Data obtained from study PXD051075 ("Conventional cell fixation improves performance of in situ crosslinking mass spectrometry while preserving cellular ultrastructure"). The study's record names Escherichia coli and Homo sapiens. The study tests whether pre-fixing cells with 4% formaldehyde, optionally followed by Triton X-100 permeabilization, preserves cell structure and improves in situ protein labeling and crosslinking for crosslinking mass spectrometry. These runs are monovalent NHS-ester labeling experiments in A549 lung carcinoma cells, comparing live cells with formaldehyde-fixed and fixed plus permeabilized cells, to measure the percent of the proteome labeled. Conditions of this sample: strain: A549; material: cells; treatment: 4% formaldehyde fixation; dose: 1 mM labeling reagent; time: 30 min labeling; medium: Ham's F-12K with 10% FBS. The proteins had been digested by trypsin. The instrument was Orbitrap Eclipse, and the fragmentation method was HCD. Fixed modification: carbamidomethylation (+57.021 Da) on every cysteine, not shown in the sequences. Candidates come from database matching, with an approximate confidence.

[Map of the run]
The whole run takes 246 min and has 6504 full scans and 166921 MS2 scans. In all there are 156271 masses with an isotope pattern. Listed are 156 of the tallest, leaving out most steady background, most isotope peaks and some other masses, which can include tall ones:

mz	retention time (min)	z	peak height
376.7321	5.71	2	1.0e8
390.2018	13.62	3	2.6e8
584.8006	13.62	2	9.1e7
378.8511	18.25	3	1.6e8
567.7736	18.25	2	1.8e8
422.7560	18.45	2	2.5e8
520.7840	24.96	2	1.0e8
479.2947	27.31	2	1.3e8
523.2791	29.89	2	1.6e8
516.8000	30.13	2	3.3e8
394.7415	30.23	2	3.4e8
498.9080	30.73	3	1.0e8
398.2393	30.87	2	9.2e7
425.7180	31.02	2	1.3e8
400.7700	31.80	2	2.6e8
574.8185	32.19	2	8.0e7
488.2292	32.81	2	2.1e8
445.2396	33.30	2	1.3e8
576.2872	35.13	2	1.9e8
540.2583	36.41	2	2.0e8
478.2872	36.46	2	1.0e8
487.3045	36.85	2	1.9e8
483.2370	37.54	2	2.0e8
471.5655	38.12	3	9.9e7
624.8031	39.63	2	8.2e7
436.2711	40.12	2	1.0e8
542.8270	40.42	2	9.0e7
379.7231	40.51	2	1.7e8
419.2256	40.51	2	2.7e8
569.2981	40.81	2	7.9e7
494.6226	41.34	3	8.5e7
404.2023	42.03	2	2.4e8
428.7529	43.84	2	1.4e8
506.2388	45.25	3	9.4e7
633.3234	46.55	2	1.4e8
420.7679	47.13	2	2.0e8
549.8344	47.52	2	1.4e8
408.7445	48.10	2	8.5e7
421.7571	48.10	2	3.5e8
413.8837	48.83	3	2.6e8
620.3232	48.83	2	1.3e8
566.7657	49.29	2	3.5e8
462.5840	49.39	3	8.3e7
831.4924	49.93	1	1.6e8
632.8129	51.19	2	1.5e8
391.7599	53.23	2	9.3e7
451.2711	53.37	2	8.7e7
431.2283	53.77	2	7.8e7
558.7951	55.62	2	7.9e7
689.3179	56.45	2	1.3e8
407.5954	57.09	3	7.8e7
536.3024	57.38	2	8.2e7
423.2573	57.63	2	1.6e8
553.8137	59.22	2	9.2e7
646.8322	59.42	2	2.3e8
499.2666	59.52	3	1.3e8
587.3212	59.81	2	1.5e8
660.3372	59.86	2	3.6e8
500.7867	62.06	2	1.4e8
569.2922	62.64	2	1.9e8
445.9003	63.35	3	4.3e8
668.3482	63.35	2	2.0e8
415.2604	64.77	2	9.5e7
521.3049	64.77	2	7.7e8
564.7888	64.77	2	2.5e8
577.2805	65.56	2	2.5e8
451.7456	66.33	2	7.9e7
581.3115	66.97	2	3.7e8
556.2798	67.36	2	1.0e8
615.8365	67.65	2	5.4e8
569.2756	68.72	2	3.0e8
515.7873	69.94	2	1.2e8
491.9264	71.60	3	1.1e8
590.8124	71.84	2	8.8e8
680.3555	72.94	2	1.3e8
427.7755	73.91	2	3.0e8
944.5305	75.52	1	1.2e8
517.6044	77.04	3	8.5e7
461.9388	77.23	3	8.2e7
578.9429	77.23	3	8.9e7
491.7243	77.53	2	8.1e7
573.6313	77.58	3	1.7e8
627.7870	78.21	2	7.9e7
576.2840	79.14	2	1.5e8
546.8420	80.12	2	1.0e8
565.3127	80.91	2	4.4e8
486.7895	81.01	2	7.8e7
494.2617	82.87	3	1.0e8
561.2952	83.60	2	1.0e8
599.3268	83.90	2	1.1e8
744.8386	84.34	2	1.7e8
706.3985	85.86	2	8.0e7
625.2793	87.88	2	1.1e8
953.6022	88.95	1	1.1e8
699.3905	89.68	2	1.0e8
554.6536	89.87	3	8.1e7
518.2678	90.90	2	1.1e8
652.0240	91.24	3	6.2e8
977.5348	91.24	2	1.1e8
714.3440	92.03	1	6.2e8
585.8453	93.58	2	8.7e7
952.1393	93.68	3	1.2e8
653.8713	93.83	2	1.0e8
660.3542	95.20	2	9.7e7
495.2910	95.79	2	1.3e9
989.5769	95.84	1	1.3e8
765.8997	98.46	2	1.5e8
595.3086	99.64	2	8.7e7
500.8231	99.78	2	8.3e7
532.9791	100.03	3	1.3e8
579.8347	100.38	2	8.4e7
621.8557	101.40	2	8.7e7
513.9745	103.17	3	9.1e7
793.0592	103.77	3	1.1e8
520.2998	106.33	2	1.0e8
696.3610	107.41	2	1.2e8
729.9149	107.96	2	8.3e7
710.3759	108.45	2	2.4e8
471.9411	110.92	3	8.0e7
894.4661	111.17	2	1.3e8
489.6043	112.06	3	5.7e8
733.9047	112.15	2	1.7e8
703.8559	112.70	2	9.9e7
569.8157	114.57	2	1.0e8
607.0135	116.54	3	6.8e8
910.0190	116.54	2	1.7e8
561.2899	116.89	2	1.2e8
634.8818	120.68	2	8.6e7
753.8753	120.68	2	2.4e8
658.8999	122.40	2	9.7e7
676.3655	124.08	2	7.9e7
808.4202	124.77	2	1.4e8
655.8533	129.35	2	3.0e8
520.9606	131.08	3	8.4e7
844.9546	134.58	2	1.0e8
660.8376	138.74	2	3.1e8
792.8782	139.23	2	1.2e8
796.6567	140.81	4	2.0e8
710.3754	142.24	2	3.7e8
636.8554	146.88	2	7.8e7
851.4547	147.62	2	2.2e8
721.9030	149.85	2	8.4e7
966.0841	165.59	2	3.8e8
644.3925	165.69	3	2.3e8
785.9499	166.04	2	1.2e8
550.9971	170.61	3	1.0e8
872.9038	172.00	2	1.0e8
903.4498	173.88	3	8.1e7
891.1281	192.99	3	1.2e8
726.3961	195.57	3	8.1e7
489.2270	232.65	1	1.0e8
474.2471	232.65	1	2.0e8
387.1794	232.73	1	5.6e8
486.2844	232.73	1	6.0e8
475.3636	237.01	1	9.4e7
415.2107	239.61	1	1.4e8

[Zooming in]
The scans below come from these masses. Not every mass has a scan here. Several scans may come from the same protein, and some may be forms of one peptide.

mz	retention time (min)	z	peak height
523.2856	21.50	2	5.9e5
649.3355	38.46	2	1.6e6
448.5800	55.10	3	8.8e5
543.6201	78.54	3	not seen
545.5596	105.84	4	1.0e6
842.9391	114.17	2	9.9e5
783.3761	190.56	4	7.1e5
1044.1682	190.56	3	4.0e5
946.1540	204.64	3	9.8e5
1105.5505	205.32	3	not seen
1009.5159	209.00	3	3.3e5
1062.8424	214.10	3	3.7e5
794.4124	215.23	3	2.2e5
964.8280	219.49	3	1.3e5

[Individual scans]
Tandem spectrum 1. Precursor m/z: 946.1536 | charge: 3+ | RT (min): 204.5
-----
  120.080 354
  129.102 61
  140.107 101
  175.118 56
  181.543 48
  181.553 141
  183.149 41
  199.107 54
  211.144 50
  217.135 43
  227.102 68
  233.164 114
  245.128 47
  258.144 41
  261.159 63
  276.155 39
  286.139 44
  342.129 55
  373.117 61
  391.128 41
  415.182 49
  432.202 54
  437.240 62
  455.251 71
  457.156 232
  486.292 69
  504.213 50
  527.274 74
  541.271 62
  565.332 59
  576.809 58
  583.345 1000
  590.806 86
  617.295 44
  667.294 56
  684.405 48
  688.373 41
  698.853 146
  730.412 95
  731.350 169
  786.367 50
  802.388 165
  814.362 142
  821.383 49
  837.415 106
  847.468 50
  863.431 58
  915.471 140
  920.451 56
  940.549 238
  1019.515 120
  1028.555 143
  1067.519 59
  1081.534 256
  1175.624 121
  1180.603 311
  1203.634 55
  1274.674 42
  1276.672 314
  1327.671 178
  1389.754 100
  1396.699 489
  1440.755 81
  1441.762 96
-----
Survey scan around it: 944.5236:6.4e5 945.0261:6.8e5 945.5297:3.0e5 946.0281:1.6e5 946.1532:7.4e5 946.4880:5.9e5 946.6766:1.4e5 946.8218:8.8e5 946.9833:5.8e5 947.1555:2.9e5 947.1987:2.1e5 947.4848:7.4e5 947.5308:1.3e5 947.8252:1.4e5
Proposed peptide: LFGFKEDPFVFIPEDDPLFPPIEK
Confidence: probable, 90%
Protein: RNA cytosine C(5)-methyltransferase NSUN2 (NSUN2, Q08J23)
Fragment assignments: 276.155 y2+ | 486.292 y4+ | 583.345 y5+ | 730.412 y6+ | 940.549 y8+ | 1396.699 y12+ | 698.853 y12++ | 261.159 b2+ | 837.415 b7+ | 1081.534 b9+ | 541.271 b9++ | 1180.603 b10+ | 590.806 b10++ | 1327.671 b11+ | 1440.755 b12+ | 129.102 y1-H2O+ | 258.144 y2-H2O+ | 565.332 y5-H2O+ | 233.164 a2+ | 183.149 int. IP-CO | 199.107 int. PE-CO | 211.144 int. IP | 217.135 int. PF-CO | 227.102 int. PE | 245.128 int. PF | 342.129 int. EDP | 437.240 int. PPIE | 457.156 int. PEDD | 667.294 int. PEDDPL | 120.080 imm(F) | 1441.762 b12+ isotope
Likely co-fragmented peptide: ETCLITFLLAGIECPR/2 at m/z 946.98, with 175.118 y1+ | 391.128 b3+ | 432.202 y3+ | 504.213 b4+ | 617.295 b5+ | 731.350 y6+ | 802.388 y7+ | 915.471 y8+ | 1028.555 y9+ | 1175.624 y10+ | 1276.672 y11+ | 1389.754 y12+

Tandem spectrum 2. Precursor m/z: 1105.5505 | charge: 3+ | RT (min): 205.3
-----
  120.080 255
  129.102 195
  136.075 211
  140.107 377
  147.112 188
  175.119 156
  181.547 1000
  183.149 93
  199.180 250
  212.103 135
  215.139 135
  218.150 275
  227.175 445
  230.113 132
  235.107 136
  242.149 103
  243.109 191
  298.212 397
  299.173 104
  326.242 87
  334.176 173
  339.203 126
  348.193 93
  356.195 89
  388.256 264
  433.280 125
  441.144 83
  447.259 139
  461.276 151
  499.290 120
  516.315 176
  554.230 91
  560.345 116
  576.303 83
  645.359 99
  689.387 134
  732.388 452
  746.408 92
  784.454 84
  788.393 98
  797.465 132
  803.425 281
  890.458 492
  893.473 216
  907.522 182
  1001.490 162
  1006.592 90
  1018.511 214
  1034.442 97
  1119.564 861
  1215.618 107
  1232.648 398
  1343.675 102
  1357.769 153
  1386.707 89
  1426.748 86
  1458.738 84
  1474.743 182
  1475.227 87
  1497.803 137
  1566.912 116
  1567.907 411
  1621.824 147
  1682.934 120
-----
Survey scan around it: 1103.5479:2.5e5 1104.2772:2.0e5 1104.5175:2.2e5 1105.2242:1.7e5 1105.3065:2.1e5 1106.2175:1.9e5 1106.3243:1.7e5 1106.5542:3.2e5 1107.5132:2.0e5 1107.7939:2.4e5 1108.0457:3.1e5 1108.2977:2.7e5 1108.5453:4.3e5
Proposed peptide: no reliable match

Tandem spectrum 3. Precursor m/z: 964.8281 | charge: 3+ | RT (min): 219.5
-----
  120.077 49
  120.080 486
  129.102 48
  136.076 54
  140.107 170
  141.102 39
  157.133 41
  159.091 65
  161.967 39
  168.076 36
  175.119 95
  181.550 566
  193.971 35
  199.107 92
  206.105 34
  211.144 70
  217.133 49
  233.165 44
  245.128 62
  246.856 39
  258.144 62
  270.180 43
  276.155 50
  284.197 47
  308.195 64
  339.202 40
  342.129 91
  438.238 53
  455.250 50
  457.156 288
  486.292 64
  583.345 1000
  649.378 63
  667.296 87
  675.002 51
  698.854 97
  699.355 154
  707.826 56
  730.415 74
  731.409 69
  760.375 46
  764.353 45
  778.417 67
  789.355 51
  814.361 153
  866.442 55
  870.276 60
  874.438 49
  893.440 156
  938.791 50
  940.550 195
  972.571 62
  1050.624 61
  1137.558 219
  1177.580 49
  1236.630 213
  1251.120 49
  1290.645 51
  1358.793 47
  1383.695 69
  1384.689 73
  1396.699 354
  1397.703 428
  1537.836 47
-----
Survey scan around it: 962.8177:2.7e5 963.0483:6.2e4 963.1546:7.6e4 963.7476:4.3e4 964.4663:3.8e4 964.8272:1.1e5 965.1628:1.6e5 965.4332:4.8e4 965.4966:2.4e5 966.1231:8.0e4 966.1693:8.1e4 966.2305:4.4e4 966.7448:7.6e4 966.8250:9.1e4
Compared with scan 1, this peptide measures about 56.02 Da heavier. Shared peaks include scan 1's y2+, y4+, y5+, y6+, y8+, y12+ and y12++. Moved by the same mass: scan 1's b7+ to 893.440, b9+ to 1137.558, b10+ to 1236.630, b11+ to 1383.695.
Proposed peptide: LFGFK(prop)EDPFVFIPEDDPLFPPIEK
Confidence: likely, 80%
Runners-up: something unlisted (unlikely, 20%)
Protein: RNA cytosine C(5)-methyltransferase NSUN2 (NSUN2, Q08J23), if the peptide is right
Fragment assignments: 276.155 y2+ | 486.292 y4+ | 583.345 y5+ | 730.415 y6+ | 940.550 y8+ | 1396.699 y12+ | 698.854 y12++ | 778.417 b6+ | 893.440 b7+ | 1137.558 b9+ | 1236.630 b10+ | 1383.695 b11+ | 129.102 y1-H2O+ | 258.144 y2-H2O+ | 233.165 a2+ | 211.144 int. IP | 217.133 int. PF-CO | 245.128 int. PF | 308.195 int. PPI | 342.129 int. EDP | 457.156 int. PEDD | 667.296 int. PEDDPL | 120.080 imm(F) | 699.355 y12++ isotope | 1384.689 b11+ isotope | 1397.703 y12+ isotope

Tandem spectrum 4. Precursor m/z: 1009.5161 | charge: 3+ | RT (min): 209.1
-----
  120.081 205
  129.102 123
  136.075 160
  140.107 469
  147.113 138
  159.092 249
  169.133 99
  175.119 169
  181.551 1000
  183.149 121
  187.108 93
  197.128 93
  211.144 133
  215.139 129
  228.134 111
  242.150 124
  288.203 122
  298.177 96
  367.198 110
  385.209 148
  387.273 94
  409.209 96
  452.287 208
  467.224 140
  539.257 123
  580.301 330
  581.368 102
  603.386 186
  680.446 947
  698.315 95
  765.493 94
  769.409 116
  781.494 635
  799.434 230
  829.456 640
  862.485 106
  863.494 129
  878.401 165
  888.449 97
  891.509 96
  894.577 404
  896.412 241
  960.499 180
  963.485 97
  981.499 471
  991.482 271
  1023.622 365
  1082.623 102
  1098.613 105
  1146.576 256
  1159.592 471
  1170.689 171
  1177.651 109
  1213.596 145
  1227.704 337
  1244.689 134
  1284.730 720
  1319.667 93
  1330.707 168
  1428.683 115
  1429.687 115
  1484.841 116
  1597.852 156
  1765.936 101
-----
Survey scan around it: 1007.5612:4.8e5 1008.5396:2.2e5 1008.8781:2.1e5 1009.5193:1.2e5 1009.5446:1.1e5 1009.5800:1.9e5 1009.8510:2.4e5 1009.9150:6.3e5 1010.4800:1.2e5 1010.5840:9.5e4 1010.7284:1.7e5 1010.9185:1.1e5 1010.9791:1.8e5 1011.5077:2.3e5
Proposed peptide: SEGALELADVSNELPGLK(prop)WMPGITQWK as its M+1 isotope
Confidence: possible, 40%
Runners-up: something unlisted (possible, 60%)
Protein: RNA cytosine C(5)-methyltransferase NSUN2 (NSUN2, Q08J23), if the peptide is right
Fragment assignments: 147.113 y1+ | 829.456 y7+ | 960.499 y8+ | 1146.576 y9+ | 1330.707 y10+ | 1597.852 y13+ | 799.434 y13++ | 1428.683 b14+ | 129.102 y1-H2O+ | 159.092 imm(W) | 1429.687 b14+ isotope

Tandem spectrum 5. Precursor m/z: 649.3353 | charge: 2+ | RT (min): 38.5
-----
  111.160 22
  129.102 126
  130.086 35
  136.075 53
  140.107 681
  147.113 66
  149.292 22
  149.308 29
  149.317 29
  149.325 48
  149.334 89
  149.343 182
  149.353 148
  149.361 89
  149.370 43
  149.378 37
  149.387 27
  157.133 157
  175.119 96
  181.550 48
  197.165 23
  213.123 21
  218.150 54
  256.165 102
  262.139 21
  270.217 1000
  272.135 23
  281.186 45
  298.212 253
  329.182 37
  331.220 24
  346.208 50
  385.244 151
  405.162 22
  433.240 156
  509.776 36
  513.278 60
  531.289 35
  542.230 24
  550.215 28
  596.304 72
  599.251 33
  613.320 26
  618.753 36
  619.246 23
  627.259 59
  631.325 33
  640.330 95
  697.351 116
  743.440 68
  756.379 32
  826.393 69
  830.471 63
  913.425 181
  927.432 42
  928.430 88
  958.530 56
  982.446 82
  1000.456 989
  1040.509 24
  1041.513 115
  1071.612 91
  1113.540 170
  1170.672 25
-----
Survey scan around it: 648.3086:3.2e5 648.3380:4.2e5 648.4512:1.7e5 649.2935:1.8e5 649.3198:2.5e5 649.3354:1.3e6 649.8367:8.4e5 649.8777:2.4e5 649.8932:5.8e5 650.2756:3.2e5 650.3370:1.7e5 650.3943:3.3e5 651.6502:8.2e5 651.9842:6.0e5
Proposed peptide: K(prop)LSSETYSQAK
Confidence: probable, 90%
Protein: RNA cytosine C(5)-methyltransferase NSUN2 (NSUN2, Q08J23)
Fragment assignments: 147.113 y1+ | 218.150 y2+ | 346.208 y3+ | 433.240 y4+ | 596.304 y5+ | 697.351 y6+ | 826.393 y7+ | 913.425 y8+ | 1000.456 y9+ | 1113.540 y10+ | 298.212 b2+ | 385.244 b3+ | 129.102 y1-H2O+ | 130.086 y1-NH3+ | 329.182 y3-NH3+ | 982.446 y9-H2O+ | 281.186 b2-NH3+ | 157.133 a1+ | 270.217 a2+ | 640.330 parent-H2O++ | 405.162 int. SSET | 136.075 imm(Y)

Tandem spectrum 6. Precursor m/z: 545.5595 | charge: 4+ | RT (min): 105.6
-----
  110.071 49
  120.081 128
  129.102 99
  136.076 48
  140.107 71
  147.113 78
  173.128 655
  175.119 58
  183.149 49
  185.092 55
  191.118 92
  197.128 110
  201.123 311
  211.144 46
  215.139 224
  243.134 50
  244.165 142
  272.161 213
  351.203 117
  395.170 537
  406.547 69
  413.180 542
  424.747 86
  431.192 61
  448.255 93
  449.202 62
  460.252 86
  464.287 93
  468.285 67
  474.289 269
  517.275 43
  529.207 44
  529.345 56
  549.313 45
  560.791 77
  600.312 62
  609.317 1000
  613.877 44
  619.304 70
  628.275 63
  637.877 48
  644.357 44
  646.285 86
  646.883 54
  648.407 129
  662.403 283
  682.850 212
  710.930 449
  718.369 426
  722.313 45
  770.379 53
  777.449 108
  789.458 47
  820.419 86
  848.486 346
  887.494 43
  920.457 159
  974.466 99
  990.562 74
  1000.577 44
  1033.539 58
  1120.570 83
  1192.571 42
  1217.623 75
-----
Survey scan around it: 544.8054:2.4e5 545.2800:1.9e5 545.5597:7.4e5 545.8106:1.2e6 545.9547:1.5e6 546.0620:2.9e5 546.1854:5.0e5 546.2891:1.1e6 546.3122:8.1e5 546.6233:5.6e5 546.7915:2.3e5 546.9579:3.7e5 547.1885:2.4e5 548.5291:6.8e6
Proposed peptide: QEAVSMIPPLLLNVRPHHK
Confidence: probable, 90%
Protein: RNA cytosine C(5)-methyltransferase NSUN2 (NSUN2, Q08J23)
Fragment assignments: 147.113 y1+ | 887.494 y7+ | 1000.577 y8+ | 613.877 y10++ | 662.403 y11++ | 710.930 y12++ | 474.289 y12+++ | 646.285 b6+ | 129.102 y1-H2O+ | 628.275 b6-H2O+ | 110.071 imm(H)

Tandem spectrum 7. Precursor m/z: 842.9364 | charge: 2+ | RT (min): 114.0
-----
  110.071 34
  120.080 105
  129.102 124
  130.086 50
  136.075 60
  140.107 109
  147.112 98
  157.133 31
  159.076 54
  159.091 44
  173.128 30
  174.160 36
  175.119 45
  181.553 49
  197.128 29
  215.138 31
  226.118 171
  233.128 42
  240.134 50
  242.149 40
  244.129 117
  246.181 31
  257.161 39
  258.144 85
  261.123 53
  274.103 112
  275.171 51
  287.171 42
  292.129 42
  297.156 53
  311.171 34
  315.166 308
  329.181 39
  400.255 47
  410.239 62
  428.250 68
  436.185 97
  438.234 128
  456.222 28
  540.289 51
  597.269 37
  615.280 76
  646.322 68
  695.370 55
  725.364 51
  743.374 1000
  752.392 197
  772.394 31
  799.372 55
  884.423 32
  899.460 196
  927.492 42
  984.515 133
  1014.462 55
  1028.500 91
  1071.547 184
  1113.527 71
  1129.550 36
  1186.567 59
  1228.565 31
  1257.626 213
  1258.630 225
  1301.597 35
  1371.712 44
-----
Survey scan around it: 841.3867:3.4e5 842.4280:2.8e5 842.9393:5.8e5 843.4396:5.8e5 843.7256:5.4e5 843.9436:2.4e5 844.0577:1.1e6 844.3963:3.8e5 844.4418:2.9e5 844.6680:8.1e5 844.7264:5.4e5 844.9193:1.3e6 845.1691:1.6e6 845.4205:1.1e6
Proposed peptide: GSVAIWSGK(prop)PPICEK
Confidence: probable, 90%
Protein: Membrane cofactor protein (CD46, P15529)
Fragment assignments: 147.112 y1+ | 436.185 y3+ | 646.322 y5+ | 743.374 y6+ | 927.492 y7+ | 984.515 y8+ | 1071.547 y9+ | 1257.626 y10+ | 244.129 b3+ | 315.166 b4+ | 428.250 b5+ | 129.102 y1-H2O+ | 130.086 y1-NH3+ | 258.144 y2-H2O+ | 725.364 y6-H2O+ | 226.118 b3-H2O+ | 297.156 b4-H2O+ | 410.239 b5-H2O+ | 287.171 a4+ | 400.255 a5+ | 242.149 int. GK(prop) | 311.171 int. SGK(prop)-H2O | 329.181 int. SGK(prop) | 597.269 int. PPICE | 159.091 imm(W) | 1258.630 y10+ isotope

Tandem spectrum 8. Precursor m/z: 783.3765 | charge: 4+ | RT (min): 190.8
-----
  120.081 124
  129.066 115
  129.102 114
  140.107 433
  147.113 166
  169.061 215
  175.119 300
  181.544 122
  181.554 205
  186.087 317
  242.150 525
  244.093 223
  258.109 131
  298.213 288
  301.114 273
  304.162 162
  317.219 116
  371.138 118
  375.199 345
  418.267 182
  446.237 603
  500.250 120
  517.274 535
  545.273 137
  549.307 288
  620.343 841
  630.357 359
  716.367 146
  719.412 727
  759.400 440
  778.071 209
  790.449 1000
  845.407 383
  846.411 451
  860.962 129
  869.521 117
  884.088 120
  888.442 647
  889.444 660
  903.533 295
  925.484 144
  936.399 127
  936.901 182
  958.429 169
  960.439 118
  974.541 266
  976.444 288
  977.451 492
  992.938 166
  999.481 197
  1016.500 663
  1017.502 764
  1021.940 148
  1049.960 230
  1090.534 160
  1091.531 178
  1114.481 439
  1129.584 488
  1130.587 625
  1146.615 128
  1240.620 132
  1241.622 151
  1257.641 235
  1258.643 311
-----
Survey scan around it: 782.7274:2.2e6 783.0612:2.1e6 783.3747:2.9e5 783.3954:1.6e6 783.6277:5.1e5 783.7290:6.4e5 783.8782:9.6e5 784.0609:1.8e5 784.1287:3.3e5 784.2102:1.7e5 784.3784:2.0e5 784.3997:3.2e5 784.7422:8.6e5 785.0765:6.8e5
Proposed peptide: GQDMETEAHQNKLEEMINELAVAMTAVK
Confidence: probable, 90%
Protein: Transmembrane emp24 domain-containing protein 2 (TMED2, Q15363)
Fragment assignments: 147.113 y1+ | 317.219 y3+ | 418.267 y4+ | 549.307 y5+ | 620.343 y6+ | 719.412 y7+ | 790.449 y8+ | 903.533 y9+ | 1146.615 y11+ | 630.357 y12++ | 186.087 b2+ | 301.114 b3+ | 936.399 b16++ | 992.938 b17++ | 1049.960 b18++ | 1114.481 b19++ | 129.102 y1-H2O+ | 1129.584 y11-NH3+ | 169.061 b2-NH3+ | 242.150 int. AVA | 936.901 b16++ isotope | 1130.587 y11-NH3+ isotope

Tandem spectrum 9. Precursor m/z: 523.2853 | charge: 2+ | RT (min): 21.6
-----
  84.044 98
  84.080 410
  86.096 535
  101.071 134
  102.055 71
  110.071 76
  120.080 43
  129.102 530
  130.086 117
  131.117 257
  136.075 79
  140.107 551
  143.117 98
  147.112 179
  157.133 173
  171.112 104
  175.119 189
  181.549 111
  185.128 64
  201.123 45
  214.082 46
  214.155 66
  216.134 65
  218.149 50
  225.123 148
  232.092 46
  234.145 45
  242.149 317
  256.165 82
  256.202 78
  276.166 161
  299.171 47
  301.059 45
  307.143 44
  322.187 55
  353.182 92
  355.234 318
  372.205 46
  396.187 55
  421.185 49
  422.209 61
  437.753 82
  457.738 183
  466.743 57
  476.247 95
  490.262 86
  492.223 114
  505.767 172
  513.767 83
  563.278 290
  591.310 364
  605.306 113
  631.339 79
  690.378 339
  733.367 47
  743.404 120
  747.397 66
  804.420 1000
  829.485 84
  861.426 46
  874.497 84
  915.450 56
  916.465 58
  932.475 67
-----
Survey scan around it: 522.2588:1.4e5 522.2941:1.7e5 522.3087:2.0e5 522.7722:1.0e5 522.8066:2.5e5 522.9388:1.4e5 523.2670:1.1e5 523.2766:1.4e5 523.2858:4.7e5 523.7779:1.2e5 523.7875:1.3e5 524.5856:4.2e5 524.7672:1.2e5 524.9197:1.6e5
Proposed peptide: LQGK(prop)SAETR
Confidence: probable, 90%
Protein: RNA cytosine C(5)-methyltransferase NSUN2 (NSUN2, Q08J23)
Fragment assignments: 175.119 y1+ | 276.166 y2+ | 476.247 y4+ | 563.278 y5+ | 747.397 y6+ | 804.420 y7+ | 932.475 y8+ | 466.743 y8++ | 242.149 b2+ | 299.171 b3+ | 915.450 y8-NH3+ | 457.738 y8-H2O++ | 225.123 b2-NH3+ | 214.155 a2+ | 84.044 imm(E-H2O) | 86.096 imm(L/I) | 101.071 imm(Q) | 102.055 imm(E)

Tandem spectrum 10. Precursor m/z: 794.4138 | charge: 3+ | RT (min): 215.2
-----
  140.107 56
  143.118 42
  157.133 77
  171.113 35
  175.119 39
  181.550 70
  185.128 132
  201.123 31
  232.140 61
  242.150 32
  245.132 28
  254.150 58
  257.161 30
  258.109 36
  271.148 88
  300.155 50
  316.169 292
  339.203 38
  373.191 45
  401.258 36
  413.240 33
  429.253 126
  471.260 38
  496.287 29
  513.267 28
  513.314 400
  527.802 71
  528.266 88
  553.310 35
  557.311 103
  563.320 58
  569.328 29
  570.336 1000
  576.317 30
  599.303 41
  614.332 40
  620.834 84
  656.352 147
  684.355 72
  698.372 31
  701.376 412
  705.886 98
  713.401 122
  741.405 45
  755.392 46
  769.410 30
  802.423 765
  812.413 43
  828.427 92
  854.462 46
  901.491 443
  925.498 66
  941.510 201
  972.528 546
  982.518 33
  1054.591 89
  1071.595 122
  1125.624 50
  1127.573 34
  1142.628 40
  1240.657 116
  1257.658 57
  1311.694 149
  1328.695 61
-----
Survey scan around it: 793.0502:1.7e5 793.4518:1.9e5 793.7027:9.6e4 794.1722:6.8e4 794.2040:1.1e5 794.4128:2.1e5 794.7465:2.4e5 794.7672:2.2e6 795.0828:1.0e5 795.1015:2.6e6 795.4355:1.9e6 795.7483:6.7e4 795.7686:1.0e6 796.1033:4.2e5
Proposed peptide: IQDVLQMLLTEYLDMK(prop)NTR as its M+1 isotope
Confidence: unlikely, 25%
Runners-up: something unlisted (likely, 75%)
Protein: Exocyst complex component 4 (EXOC4, Q96A65), if the peptide is right
Fragment assignments: 175.119 y1+ | 242.150 b2+ | 569.328 b5+ | 828.427 b7+ | 941.510 b8+ | 1054.591 b9+ | 570.336 b5+ isotope

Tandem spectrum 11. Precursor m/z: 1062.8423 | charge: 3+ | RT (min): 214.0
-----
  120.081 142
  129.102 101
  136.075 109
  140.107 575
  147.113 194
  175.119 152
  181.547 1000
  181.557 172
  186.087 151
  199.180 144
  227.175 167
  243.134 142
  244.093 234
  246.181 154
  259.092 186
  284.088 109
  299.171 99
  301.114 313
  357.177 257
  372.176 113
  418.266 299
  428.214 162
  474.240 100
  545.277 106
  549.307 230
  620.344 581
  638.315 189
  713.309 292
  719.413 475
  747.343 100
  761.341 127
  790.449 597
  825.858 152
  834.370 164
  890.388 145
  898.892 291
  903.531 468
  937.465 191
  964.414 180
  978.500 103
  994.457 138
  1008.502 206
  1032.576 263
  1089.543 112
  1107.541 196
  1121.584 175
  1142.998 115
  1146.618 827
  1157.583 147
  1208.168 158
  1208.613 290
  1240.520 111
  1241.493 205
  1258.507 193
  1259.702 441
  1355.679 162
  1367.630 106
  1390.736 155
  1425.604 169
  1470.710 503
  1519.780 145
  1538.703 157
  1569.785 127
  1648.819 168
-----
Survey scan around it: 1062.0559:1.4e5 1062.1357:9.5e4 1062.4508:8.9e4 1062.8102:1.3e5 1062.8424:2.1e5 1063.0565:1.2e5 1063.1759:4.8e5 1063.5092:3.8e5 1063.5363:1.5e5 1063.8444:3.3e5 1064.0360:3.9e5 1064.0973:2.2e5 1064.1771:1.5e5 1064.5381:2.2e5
Compared with scan 8, this peptide measures about 56.03 Da heavier. Shared peaks include that scan's y1+, y4+, y5+, y6+, y7+, y8+, y9+ and y11+. Shifted by that mass, divided by the ion's charge: scan 8's b16++ to 964.414.
Proposed peptide: GQDMETEAHQNK(prop)LEEMINELAVAMTAVK
Confidence: probable, 90%
Protein: Transmembrane emp24 domain-containing protein 2 (TMED2, Q15363)
Fragment assignments: 147.113 y1+ | 246.181 y2+ | 418.266 y4+ | 549.307 y5+ | 620.344 y6+ | 719.413 y7+ | 790.449 y8+ | 903.531 y9+ | 1032.576 y10+ | 1146.618 y11+ | 1259.702 y12+ | 1390.736 y13+ | 1519.780 y14+ | 1648.819 y15+ | 186.087 b2+ | 301.114 b3+ | 1241.493 b11+ | 1425.604 b12+ | 713.309 b12++ | 1538.703 b13+ | 834.370 b14++ | 898.892 b15++ | 964.414 b16++ | 129.102 y1-H2O+ | 284.088 b3-NH3+ | 761.341 b13-NH3++ | 825.858 b14-NH3++ | 243.134 int. LE | 244.093 int. QD | 259.092 int. EE | 299.171 int. NK(prop) | 357.177 int. INE | 372.176 int. LEE | 428.214 int. NELA

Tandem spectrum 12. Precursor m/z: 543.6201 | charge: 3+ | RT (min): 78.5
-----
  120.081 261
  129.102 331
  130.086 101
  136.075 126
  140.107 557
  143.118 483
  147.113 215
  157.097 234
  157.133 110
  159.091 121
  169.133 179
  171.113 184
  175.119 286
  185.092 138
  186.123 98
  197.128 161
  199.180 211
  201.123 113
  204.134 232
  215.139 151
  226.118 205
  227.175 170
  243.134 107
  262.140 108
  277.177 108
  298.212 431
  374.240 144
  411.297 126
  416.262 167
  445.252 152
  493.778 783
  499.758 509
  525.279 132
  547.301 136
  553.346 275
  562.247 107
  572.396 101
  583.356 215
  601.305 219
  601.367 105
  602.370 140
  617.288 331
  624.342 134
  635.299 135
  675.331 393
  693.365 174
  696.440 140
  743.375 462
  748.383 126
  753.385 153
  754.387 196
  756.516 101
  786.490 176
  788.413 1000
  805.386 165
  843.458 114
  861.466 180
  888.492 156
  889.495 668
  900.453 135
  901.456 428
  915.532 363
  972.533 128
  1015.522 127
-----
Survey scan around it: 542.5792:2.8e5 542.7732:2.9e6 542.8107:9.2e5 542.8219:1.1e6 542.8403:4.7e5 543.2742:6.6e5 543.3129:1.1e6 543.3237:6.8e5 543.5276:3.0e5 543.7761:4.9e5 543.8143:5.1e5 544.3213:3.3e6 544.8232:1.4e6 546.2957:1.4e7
Compared with scan 7, the neutral mass is about 56.02 Da lighter. The peaks in common include that scan's y1+ and y6+. Shifted by that mass: that scan's y9+ to 1015.522.
Proposed peptide: GSVAIWSGKPPICEK
Confidence: probable, 90%
Protein: Membrane cofactor protein (CD46, P15529)
Fragment assignments: 147.113 y1+ | 743.375 y6+ | 1015.522 y9+ | 601.305 y10++ | 693.365 y12++ | 129.102 y1-H2O+ | 130.086 y1-NH3+ | 226.118 b3-H2O+ | 159.091 imm(W)

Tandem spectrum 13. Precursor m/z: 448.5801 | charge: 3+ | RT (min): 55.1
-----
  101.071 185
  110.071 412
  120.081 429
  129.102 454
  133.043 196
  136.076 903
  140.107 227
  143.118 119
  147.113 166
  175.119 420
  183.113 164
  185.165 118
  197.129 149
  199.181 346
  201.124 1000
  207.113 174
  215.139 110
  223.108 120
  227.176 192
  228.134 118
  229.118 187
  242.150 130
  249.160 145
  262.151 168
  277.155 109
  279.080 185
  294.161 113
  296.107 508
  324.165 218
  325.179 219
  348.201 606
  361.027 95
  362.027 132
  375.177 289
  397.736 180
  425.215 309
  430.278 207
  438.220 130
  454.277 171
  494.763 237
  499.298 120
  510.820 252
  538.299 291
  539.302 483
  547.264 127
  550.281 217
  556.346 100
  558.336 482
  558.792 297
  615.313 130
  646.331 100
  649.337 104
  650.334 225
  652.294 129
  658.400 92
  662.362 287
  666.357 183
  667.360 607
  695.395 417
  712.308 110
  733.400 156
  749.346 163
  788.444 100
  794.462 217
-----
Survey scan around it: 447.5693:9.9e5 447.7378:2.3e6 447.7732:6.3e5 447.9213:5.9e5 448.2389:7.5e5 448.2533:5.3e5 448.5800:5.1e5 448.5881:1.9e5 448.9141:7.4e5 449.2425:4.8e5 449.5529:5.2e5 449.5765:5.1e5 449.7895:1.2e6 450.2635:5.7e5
Proposed peptide: CYLLVHQAK(prop)R
Confidence: probable, 90%
Protein: RNA cytosine C(5)-methyltransferase NSUN2 (NSUN2, Q08J23)
Fragment assignments: 175.119 y1+ | 430.278 y3+ | 558.336 y4+ | 695.395 y5+ | 348.201 y5++ | 794.462 y6+ | 397.736 y6++ | 454.277 y7++ | 510.820 y8++ | 649.337 b5+ | 133.043 a1+ | 296.107 a2+ | 101.071 imm(Q) | 110.071 imm(H) | 136.076 imm(Y)

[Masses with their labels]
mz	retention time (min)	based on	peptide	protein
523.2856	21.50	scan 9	LQGK(prop)SAETR	NSUN2
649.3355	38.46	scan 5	K(prop)LSSETYSQAK	NSUN2
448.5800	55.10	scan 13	CYLLVHQAK(prop)R	NSUN2
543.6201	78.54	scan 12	GSVAIWSGKPPICEK	CD46
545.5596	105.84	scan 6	QEAVSMIPPLLLNVRPHHK	NSUN2
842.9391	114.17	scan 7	GSVAIWSGK(prop)PPICEK	CD46
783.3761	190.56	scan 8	GQDMETEAHQNKLEEMINELAVAMTAVK	TMED2
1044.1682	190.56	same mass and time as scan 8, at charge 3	GQDMETEAHQNKLEEMINELAVAMTAVK	TMED2
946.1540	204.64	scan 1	LFGFKEDPFVFIPEDDPLFPPIEK	NSUN2
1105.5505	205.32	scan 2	unlabelled	-
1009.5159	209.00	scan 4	SEGALELADVSNELPGLK(prop)WMPGITQWK as its M+1 isotope (only a guess)	NSUN2, if the peptide is right
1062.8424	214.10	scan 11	GQDMETEAHQNK(prop)LEEMINELAVAMTAVK	TMED2
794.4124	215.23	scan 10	IQDVLQMLLTEYLDMK(prop)NTR as its M+1 isotope (only a guess)	EXOC4, if the peptide is right
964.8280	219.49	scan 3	LFGFK(prop)EDPFVFIPEDDPLFPPIEK (uncertain)	NSUN2, if the peptide is right

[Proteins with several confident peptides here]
- Scans 1, 5, 6, 9 and 13: 5 peptides of RNA cytosine C(5)-methyltransferase NSUN2 (NSUN2, Q08J23). These scans cover residues 161-179, 221-230, 442-450, 512-535 and 640-650 of its 767 residues. Scans 3 and 4 may belong here too.